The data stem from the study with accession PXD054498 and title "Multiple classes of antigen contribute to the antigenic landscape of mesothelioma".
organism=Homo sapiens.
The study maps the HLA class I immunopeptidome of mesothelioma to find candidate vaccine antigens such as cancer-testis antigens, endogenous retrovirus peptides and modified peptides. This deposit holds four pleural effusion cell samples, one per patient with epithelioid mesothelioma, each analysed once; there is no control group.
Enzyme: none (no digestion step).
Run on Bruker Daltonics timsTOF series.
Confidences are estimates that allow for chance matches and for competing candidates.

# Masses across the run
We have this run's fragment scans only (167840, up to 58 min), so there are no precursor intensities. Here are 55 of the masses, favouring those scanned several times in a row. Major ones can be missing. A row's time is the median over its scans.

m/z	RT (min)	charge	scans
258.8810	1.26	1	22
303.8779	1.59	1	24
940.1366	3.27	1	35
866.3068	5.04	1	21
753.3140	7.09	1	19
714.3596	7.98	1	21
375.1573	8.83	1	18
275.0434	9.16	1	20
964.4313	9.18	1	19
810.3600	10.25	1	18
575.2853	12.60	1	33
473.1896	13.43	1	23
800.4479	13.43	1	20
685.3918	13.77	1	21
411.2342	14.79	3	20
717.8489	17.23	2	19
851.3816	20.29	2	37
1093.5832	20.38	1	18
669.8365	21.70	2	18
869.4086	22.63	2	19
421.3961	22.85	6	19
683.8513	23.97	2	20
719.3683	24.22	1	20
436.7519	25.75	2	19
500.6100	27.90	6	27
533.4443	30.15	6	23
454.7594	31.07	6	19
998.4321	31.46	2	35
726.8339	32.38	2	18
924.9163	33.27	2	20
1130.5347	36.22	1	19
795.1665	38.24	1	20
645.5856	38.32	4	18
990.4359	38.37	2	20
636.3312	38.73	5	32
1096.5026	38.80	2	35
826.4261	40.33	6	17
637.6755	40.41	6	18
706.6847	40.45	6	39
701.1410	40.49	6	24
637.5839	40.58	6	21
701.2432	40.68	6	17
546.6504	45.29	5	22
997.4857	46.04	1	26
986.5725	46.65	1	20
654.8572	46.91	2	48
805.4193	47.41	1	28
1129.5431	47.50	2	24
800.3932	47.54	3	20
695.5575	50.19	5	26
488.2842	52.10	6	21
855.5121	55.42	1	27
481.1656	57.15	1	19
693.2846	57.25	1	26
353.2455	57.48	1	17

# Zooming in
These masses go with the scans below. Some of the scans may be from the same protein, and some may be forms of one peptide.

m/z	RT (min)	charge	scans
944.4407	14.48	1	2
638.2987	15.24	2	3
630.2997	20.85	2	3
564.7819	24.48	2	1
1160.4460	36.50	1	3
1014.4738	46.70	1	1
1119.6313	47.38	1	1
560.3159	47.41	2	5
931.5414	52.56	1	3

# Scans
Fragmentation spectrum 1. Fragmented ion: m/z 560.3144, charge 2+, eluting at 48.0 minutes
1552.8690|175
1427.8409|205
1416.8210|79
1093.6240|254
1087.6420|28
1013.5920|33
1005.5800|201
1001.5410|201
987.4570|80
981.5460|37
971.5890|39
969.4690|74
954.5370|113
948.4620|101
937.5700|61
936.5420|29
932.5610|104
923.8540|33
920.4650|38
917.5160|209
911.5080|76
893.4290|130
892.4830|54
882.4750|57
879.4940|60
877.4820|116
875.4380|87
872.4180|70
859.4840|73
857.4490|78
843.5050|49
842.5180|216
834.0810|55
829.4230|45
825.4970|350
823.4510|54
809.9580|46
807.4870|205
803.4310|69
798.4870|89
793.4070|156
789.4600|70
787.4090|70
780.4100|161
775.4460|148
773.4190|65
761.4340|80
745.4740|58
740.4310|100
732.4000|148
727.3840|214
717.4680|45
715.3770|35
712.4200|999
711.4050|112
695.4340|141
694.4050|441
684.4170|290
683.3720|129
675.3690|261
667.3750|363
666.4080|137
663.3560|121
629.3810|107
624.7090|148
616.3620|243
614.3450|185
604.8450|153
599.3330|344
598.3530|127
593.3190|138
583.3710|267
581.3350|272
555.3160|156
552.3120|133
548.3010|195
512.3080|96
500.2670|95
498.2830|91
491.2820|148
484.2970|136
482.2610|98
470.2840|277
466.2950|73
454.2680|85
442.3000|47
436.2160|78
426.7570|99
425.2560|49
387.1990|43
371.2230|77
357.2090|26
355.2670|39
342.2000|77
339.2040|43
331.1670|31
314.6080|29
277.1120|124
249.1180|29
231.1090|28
What each peak is: 277.1120 [y2-H2O] | 339.2040 [internal KEV-H2O] | 342.2000 [internal EVI] | 357.2090 [internal KEV] | 371.2230 [b3] | 470.2840 [internal IKEV] | 482.2610 [b4-H2O] | 500.2670 [b4] | 599.3330 [b5] | 684.4170 [a6] | 694.4050 [b6-H2O] | 712.4200 [b6] | 807.4870 [b7-H2O] | 825.4970 [b7] | 859.4840 [y7-H2O] | 877.4820 [y7] | 936.5420 [b8-H2O] | 954.5370 [b8]
Proposed peptides:
1) EIKEVILEF (99%)
Protein: Intermembrane lipid transfer protein VPS13C (VPS13C, Q709C8)

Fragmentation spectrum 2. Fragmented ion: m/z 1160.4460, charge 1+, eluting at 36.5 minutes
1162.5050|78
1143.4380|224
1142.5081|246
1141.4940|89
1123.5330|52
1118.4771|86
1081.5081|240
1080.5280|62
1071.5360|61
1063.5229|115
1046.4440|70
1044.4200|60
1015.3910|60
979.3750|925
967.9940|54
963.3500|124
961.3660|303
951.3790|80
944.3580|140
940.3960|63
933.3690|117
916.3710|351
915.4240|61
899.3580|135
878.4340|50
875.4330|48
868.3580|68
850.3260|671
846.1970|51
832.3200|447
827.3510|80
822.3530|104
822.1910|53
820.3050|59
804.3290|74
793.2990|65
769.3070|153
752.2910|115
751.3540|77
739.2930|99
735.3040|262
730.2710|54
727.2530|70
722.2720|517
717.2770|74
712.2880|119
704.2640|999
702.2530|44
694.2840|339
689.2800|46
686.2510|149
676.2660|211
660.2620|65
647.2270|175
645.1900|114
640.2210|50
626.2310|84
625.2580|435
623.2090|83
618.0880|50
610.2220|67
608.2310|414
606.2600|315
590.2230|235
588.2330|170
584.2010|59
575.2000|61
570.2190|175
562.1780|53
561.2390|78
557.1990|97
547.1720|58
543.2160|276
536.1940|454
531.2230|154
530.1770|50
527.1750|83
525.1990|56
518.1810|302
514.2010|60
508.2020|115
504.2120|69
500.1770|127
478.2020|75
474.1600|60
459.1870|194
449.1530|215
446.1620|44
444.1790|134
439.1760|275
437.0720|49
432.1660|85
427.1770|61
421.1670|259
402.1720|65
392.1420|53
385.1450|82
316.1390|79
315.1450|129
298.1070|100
What each peak is: 315.1450 [internal WQ] | 392.1420 [b3] | 402.1720 [internal SWQ] | 421.1670 [y3-H2O] | 439.1760 [y3] | 444.1790 [internal WQE] | 478.2020 [internal FGSW] | 508.2020 [a5] | 518.1810 [b5-H2O] | 531.2230 [internal SWQE] | 536.1940 [b5] | 608.2310 [y4-NH3] | 625.2580 [y4] | 694.2840 [y5-H2O] | 704.2640 [b6-H2O] | 712.2880 [y5] | 722.2720 [b6] | 752.2910 [y6-NH3] | 769.3070 [y6] | 832.3200 [b7-H2O] | 850.3260 [b7] | 899.3580 [y7-NH3] | 916.3710 [y7] | 951.3790 [a8] | 961.3660 [b8-H2O] | 979.3750 [b8] | 1143.4380 [p-NH3]
Proposed peptides:
1) DEFGSWQEY (99%)
Protein: Protein mono-ADP-ribosyltransferase PARP12 (PARP12, Q9H0J9)

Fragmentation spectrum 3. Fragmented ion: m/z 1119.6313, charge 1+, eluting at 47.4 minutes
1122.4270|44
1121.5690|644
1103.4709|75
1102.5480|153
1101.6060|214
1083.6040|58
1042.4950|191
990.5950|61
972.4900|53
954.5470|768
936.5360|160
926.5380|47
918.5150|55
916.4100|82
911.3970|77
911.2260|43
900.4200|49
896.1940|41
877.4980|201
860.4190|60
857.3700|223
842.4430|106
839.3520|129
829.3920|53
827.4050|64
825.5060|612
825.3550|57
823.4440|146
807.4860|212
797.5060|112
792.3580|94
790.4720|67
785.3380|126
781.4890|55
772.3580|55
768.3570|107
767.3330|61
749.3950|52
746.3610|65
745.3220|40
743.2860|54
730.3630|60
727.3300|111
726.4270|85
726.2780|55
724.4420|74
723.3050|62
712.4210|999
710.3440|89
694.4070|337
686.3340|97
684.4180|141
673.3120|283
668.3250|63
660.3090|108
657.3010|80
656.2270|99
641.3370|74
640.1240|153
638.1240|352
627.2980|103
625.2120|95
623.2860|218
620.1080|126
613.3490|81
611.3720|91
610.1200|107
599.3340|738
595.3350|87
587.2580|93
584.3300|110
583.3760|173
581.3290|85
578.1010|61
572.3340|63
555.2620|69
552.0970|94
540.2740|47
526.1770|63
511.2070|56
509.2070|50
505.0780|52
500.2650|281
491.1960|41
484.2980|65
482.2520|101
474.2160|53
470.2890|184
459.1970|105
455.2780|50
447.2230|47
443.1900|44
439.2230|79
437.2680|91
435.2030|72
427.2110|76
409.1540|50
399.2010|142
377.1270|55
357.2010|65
Same neutral mass as scan 1, at another charge. Shared peaks include that scan's b4, b5, b6, b7, b8 and y7.
What each peak is: 455.2780 [internal EVIL] | 470.2890 [internal IKEV] | 482.2520 [b4-H2O] | 500.2650 [b4] | 581.3290 [b5-H2O] | 599.3340 [b5] | 684.4180 [a6] | 694.4070 [b6-H2O] | 712.4210 [b6] | 749.3950 [y6] | 797.5060 [a7] | 807.4860 [b7-H2O] | 825.5060 [b7] | 877.4980 [y7] | 936.5360 [b8-H2O] | 954.5470 [b8] | 990.5950 [y8] | 1101.6060 [p-H2O]
Proposed peptides:
1) EIKEVILEF (99%)
Protein: Intermembrane lipid transfer protein VPS13C (VPS13C, Q709C8)

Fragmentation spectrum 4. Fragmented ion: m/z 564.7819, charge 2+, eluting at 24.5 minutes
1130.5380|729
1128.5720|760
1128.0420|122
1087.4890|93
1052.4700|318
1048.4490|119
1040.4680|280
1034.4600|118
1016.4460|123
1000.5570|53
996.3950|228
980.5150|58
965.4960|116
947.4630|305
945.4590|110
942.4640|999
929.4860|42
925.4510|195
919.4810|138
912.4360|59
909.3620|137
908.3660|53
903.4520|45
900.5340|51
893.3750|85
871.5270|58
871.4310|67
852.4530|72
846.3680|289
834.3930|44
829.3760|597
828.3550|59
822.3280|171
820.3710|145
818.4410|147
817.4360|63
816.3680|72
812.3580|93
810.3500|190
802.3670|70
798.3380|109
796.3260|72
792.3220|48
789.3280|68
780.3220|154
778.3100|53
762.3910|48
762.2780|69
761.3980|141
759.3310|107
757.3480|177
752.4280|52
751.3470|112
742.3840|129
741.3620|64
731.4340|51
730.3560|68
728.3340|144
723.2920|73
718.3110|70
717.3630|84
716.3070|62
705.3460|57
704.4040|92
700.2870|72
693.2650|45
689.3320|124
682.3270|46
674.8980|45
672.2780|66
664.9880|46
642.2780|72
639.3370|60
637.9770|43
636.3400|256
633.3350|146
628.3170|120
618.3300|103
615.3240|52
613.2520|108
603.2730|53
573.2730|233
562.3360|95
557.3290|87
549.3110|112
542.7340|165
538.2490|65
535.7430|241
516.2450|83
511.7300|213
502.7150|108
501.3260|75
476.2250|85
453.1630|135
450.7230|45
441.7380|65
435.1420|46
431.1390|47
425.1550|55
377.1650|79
What each peak is: 425.1550 [y3] | 557.3290 [b5] | 704.4040 [b6] | 728.3340 [y5] | 812.3580 [y6-NH3] | 818.4410 [b7] | 829.3760 [y6] | 919.4810 [a8] | 925.4510 [y7-NH3] | 929.4860 [b8-H2O] | 942.4640 [y7] | 947.4630 [b8]
Proposed peptides:
1) SVITRFNEY (99%)
Protein: Intermembrane lipid transfer protein VPS13C (VPS13C, Q709C8)

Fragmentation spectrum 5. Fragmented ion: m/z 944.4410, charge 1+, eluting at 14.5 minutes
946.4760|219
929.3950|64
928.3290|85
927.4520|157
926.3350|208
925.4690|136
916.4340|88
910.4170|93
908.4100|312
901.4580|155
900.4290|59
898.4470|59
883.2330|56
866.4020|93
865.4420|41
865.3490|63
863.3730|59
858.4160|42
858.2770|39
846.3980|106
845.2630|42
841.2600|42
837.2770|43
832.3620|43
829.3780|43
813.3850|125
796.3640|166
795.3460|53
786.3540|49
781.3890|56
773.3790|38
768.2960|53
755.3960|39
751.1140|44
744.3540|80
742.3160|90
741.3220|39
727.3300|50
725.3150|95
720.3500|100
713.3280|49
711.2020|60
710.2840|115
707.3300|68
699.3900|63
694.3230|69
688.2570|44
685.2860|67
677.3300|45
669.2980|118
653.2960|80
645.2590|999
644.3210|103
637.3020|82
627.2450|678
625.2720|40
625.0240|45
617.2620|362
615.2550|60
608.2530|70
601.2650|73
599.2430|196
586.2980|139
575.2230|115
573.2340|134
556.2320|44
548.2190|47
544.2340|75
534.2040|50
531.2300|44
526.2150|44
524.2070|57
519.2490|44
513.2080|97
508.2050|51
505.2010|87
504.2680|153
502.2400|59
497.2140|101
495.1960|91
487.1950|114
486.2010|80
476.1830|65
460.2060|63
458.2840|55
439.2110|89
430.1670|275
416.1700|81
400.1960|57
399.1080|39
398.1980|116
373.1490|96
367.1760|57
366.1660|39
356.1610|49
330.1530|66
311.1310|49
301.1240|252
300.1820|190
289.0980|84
What each peak is: 300.1820 [y3] | 301.1240 [b2] | 430.1670 [b3] | 487.1950 [b4] | 556.2320 [b5-H2O] | 617.2620 [a6] | 627.2450 [b6-H2O] | 644.3210 [y7] | 645.2590 [b6] | 742.3160 [b7] | 781.3890 [y8] | 795.3460 [b8-H2O] | 813.3850 [b8] | 927.4520 [p-NH3]
Proposed peptides:
1) YHEGSAPAL (99%)
Protein: Intermembrane lipid transfer protein VPS13C (VPS13C, Q709C8)

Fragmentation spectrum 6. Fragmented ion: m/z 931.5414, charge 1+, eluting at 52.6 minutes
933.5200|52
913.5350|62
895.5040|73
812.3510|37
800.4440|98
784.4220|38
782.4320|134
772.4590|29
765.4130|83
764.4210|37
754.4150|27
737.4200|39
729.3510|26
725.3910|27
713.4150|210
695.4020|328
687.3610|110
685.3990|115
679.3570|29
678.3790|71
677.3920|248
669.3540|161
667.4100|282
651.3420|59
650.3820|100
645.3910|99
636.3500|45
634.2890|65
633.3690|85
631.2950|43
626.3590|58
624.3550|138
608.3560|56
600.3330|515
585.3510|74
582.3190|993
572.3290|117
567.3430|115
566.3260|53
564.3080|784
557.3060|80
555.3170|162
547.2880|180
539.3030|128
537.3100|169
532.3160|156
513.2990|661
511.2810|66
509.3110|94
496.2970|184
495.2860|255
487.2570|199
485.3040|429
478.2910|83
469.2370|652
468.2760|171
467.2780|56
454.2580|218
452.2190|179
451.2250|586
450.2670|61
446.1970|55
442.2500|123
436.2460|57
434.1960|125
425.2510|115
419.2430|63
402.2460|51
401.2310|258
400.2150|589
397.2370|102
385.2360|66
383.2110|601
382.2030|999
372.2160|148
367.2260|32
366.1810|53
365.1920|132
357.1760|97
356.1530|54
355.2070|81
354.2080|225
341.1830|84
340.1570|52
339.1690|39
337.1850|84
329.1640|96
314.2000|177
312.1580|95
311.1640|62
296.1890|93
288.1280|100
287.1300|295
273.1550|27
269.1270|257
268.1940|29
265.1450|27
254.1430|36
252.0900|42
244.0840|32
What each peak is: 287.1300 [b3] | 288.1280 [b3 iso1] | 314.2000 [y3-H2O] | 372.2160 [a4] | 382.2030 [b4-H2O] | 400.2150 [b4] | 401.2310 [y4-H2O] | 419.2430 [y4] | 485.3040 [a5] | 495.2860 [b5-H2O] | 513.2990 [b5] | 532.3160 [y5] | 572.3290 [a6] | 582.3190 [b6-H2O] | 600.3330 [b6] | 695.4020 [b7-H2O] | 713.4150 [b7] | 772.4590 [a8] | 782.4320 [b8-H2O] | 800.4440 [b8] | 913.5350 [p-H2O]
Proposed peptides:
1) AQSLISISL (55%)
2) SAQLLSLIS (40%)
The fragments do not clearly separate these candidates.
Protein: Immediate early response gene 5-like protein (IER5L, Q5T953), if the peptide is right

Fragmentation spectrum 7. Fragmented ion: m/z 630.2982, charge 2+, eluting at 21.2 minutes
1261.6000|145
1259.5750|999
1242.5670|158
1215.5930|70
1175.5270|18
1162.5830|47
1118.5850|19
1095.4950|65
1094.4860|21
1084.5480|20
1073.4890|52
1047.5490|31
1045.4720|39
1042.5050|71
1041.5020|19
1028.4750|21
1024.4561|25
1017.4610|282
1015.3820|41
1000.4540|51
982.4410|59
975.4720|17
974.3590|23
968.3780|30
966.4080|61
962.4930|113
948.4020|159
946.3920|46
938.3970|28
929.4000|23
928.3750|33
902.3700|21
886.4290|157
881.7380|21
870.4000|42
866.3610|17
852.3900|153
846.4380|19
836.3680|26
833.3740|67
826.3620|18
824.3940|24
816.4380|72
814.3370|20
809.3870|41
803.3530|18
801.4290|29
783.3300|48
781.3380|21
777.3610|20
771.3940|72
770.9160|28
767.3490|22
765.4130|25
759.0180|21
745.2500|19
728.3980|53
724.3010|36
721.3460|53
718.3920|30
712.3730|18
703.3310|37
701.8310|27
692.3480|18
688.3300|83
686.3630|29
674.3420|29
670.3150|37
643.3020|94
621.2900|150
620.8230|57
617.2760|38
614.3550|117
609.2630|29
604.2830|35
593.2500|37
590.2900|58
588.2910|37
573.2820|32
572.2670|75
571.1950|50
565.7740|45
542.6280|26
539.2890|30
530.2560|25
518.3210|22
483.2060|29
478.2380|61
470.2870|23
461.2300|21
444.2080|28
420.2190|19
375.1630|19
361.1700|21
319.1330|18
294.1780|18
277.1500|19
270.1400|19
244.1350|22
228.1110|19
What each peak is: 277.1500 [y2-NH3] | 294.1780 [y2] | 375.1630 [internal MDK] | 565.7740 [y9^2] | 572.2670 [y4] | 621.2900 [p-H2O^2] | 643.3020 [y5] | 670.3150 [b6-H2O] | 688.3300 [b6] | 771.3940 [y6] | 833.3740 [b7-H2O] | 886.4290 [y7] | 948.4020 [b8-H2O] | 966.4080 [b8] | 1017.4610 [y8] | 1094.4860 [b9] | 1259.5750 [p]
Proposed peptides:
1) EIMDKAYDKF (99%)
Protein: Intermembrane lipid transfer protein VPS13C (VPS13C, Q709C8)

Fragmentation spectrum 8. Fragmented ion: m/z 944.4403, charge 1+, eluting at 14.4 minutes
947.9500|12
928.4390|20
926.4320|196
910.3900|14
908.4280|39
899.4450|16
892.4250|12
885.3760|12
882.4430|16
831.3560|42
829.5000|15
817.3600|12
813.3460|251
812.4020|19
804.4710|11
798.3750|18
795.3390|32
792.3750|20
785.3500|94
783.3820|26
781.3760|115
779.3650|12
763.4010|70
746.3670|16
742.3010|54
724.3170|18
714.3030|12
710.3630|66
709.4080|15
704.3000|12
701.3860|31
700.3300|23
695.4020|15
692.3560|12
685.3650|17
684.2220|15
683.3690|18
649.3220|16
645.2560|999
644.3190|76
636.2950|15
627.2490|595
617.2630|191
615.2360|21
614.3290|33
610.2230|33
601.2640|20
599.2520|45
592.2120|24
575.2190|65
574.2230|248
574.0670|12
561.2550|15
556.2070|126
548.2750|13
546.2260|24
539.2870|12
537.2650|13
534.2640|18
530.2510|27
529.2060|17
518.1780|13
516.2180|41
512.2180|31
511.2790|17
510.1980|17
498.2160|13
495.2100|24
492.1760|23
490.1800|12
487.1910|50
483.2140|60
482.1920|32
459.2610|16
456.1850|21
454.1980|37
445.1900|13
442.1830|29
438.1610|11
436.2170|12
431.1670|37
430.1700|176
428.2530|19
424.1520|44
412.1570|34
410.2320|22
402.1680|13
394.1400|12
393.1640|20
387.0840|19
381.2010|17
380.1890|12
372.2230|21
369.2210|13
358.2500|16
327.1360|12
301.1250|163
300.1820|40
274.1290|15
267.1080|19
The same precursor as scan 5 and at about the same time. Shared peaks include scan 5's b2, b3, b4, b6, b7, y3, y7 and y8.
What each peak is: 267.1080 [internal HE] | 300.1820 [y3] | 301.1250 [b2] | 402.1680 [a3] | 430.1700 [b3] | 431.1670 [b3 iso1] | 487.1910 [b4] | 546.2260 [a5] | 556.2070 [b5-H2O] | 574.2230 [b5] | 575.2190 [b5 iso1] | 617.2630 [a6] | 627.2490 [b6-H2O] | 644.3190 [y7] | 645.2560 [b6] | 724.3170 [b7-H2O] | 742.3010 [b7] | 781.3760 [y8] | 785.3500 [a8] | 795.3390 [b8-H2O] | 813.3460 [b8] | 926.4320 [p-H2O]
Proposed peptides:
1) YHEGSAPAL (99%)
Protein: Intermembrane lipid transfer protein VPS13C (VPS13C, Q709C8)

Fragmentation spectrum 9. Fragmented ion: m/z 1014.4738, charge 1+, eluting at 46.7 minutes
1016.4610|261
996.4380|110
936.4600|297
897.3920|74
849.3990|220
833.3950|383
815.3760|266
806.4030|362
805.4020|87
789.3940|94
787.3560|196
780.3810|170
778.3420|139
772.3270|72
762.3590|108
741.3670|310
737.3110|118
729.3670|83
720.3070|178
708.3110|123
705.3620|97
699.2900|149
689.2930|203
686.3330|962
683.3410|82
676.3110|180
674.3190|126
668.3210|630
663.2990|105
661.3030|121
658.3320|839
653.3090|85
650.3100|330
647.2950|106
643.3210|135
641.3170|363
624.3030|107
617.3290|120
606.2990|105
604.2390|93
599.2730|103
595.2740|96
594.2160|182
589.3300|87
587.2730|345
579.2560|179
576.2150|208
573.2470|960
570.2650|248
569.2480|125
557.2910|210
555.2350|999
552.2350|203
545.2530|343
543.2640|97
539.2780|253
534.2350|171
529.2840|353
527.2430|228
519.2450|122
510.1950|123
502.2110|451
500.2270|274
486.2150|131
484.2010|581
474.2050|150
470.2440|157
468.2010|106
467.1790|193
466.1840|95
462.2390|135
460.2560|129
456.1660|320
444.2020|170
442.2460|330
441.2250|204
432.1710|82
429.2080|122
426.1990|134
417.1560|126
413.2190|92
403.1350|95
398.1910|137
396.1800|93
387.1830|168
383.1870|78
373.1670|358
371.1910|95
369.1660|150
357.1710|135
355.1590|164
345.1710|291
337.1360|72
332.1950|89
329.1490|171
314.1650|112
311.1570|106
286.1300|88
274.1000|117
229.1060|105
What each peak is: 274.1000 [b3] | 314.1650 [internal EAL] | 329.1490 [y2] | 332.1950 [internal ALF] | 345.1710 [a4] | 355.1590 [b4-H2O] | 357.1710 [internal GVEA] | 373.1670 [b4] | 484.2010 [b5-H2O] | 502.2110 [b5] | 545.2530 [a6] | 555.2350 [b6-H2O] | 573.2470 [b6] | 624.3030 [y5-H2O] | 658.3320 [a7] | 668.3210 [b7-H2O] | 686.3330 [b7] | 741.3670 [y6] | 780.3810 [y7-H2O] | 805.4020 [a8] | 815.3760 [b8-H2O] | 833.3950 [b8] | 996.4380 [p-H2O]
Proposed peptides:
1) SEGVEALFY (99%)
Protein: Intermembrane lipid transfer protein VPS13C (VPS13C, Q709C8)

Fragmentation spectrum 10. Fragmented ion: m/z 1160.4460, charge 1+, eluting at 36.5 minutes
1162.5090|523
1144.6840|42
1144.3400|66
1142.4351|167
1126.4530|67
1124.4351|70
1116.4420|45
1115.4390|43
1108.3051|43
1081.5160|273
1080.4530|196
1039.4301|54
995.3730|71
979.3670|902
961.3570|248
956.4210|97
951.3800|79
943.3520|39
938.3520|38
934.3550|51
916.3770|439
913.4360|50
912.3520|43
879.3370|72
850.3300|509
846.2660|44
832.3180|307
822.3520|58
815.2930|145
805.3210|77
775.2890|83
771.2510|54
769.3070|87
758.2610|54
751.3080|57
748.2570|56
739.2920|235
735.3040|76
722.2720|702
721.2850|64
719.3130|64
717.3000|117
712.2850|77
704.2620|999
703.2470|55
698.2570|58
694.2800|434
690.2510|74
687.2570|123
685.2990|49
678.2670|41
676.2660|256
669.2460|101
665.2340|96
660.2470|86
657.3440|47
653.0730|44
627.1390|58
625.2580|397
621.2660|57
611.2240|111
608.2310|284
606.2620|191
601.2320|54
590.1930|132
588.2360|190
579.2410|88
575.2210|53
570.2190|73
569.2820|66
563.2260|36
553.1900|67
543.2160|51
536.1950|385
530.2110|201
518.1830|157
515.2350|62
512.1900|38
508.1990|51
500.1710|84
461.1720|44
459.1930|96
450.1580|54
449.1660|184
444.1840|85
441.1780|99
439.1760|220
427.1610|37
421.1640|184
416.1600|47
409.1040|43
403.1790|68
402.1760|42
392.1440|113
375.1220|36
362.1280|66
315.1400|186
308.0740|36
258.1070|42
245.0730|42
The same precursor as scan 2 and at about the same time. The peaks in common include scan 2's b6, b7, b8, y3, y4, y5, y6 and y7.
What each peak is: 245.0730 [b2] | 258.1070 [internal QE] | 315.1400 [internal WQ] | 392.1440 [b3] | 402.1760 [internal SWQ] | 421.1640 [y3-H2O] | 439.1760 [y3] | 444.1840 [internal WQE] | 449.1660 [b4] | 459.1930 [internal GSWQ] | 508.1990 [a5] | 518.1830 [b5-H2O] | 536.1950 [b5] | 608.2310 [y4-NH3] | 625.2580 [y4] | 694.2800 [y5-H2O] | 704.2620 [b6-H2O] | 712.2850 [y5] | 722.2720 [b6] | 751.3080 [y6-H2O] | 769.3070 [y6] | 832.3180 [b7-H2O] | 850.3300 [b7] | 916.3770 [y7] | 951.3800 [a8] | 961.3570 [b8-H2O] | 979.3670 [b8] | 1142.4351 [p-H2O]
Proposed peptides:
1) DEFGSWQEY (99%)
Protein: Protein mono-ADP-ribosyltransferase PARP12 (PARP12, Q9H0J9)

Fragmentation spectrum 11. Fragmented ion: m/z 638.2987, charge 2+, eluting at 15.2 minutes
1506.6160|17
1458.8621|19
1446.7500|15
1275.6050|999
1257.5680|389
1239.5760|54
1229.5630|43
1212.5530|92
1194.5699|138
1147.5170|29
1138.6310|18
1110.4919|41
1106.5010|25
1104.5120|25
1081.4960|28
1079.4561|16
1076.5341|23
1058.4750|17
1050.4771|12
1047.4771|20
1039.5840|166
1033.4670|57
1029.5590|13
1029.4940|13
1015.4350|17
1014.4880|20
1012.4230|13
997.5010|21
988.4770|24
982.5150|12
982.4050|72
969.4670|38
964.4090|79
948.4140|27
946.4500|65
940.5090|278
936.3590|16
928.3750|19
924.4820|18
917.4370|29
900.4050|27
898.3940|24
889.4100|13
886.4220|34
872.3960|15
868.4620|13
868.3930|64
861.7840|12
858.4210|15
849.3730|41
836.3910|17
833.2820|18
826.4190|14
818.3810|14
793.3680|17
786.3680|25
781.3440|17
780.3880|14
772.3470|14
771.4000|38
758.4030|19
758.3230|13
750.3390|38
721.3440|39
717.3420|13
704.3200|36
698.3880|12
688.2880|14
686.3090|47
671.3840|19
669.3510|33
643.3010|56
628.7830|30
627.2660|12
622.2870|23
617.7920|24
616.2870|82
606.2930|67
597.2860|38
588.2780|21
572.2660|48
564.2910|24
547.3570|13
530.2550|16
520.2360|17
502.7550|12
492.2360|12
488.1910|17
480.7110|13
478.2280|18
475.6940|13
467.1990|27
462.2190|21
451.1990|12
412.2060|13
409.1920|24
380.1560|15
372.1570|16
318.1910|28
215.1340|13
Compared with scan 7, this peptide measures about 16.00 Da heavier. Recurring here: that scan's y4, y5, y6 and y7. Moved by the same mass: that scan's b6 to 704.3200, b8 to 982.4050, b9 to 1110.4919, y8 to 1033.4670.
What each peak is: 215.1340 [a2] | 372.1570 [b3-H2O] | 572.2660 [y4] | 606.2930 [p-CH4SO^2] | 643.3010 [y5] | 686.3090 [b6-H2O] | 704.3200 [b6] | 771.4000 [y6] | 849.3730 [b7-H2O] | 886.4220 [y7] | 964.4090 [b8-H2O] | 969.4670 [y8-CH4SO] | 982.4050 [b8] | 1015.4350 [y8-H2O] | 1033.4670 [y8] | 1110.4919 [b9]
Proposed peptides:
1) EIM(ox)DKAYDKF (99%)
Protein: Intermembrane lipid transfer protein VPS13C (VPS13C, Q709C8)

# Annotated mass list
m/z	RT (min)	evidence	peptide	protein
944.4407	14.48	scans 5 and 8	YHEGSAPAL	VPS13C
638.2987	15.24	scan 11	EIM(ox)DKAYDKF	VPS13C
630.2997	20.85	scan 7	EIMDKAYDKF	VPS13C
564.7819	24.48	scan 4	SVITRFNEY	VPS13C
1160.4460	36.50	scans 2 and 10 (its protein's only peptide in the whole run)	DEFGSWQEY	PARP12 (rests on one peptide)
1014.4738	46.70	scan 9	SEGVEALFY	VPS13C
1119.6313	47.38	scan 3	EIKEVILEF	VPS13C
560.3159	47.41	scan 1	EIKEVILEF	VPS13C
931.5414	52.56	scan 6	AQSLISISL (uncertain)	IER5L, if the peptide is right

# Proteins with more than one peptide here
- Scans 1, 3, 4, 5, 7, 8, 9 and 11: 5 peptides of Intermembrane lipid transfer protein VPS13C (VPS13C, Q709C8). These scans cover residues 740-749, 916-924, 2970-2978, 3244-3252 and 3434-3442 of its 3753 residues.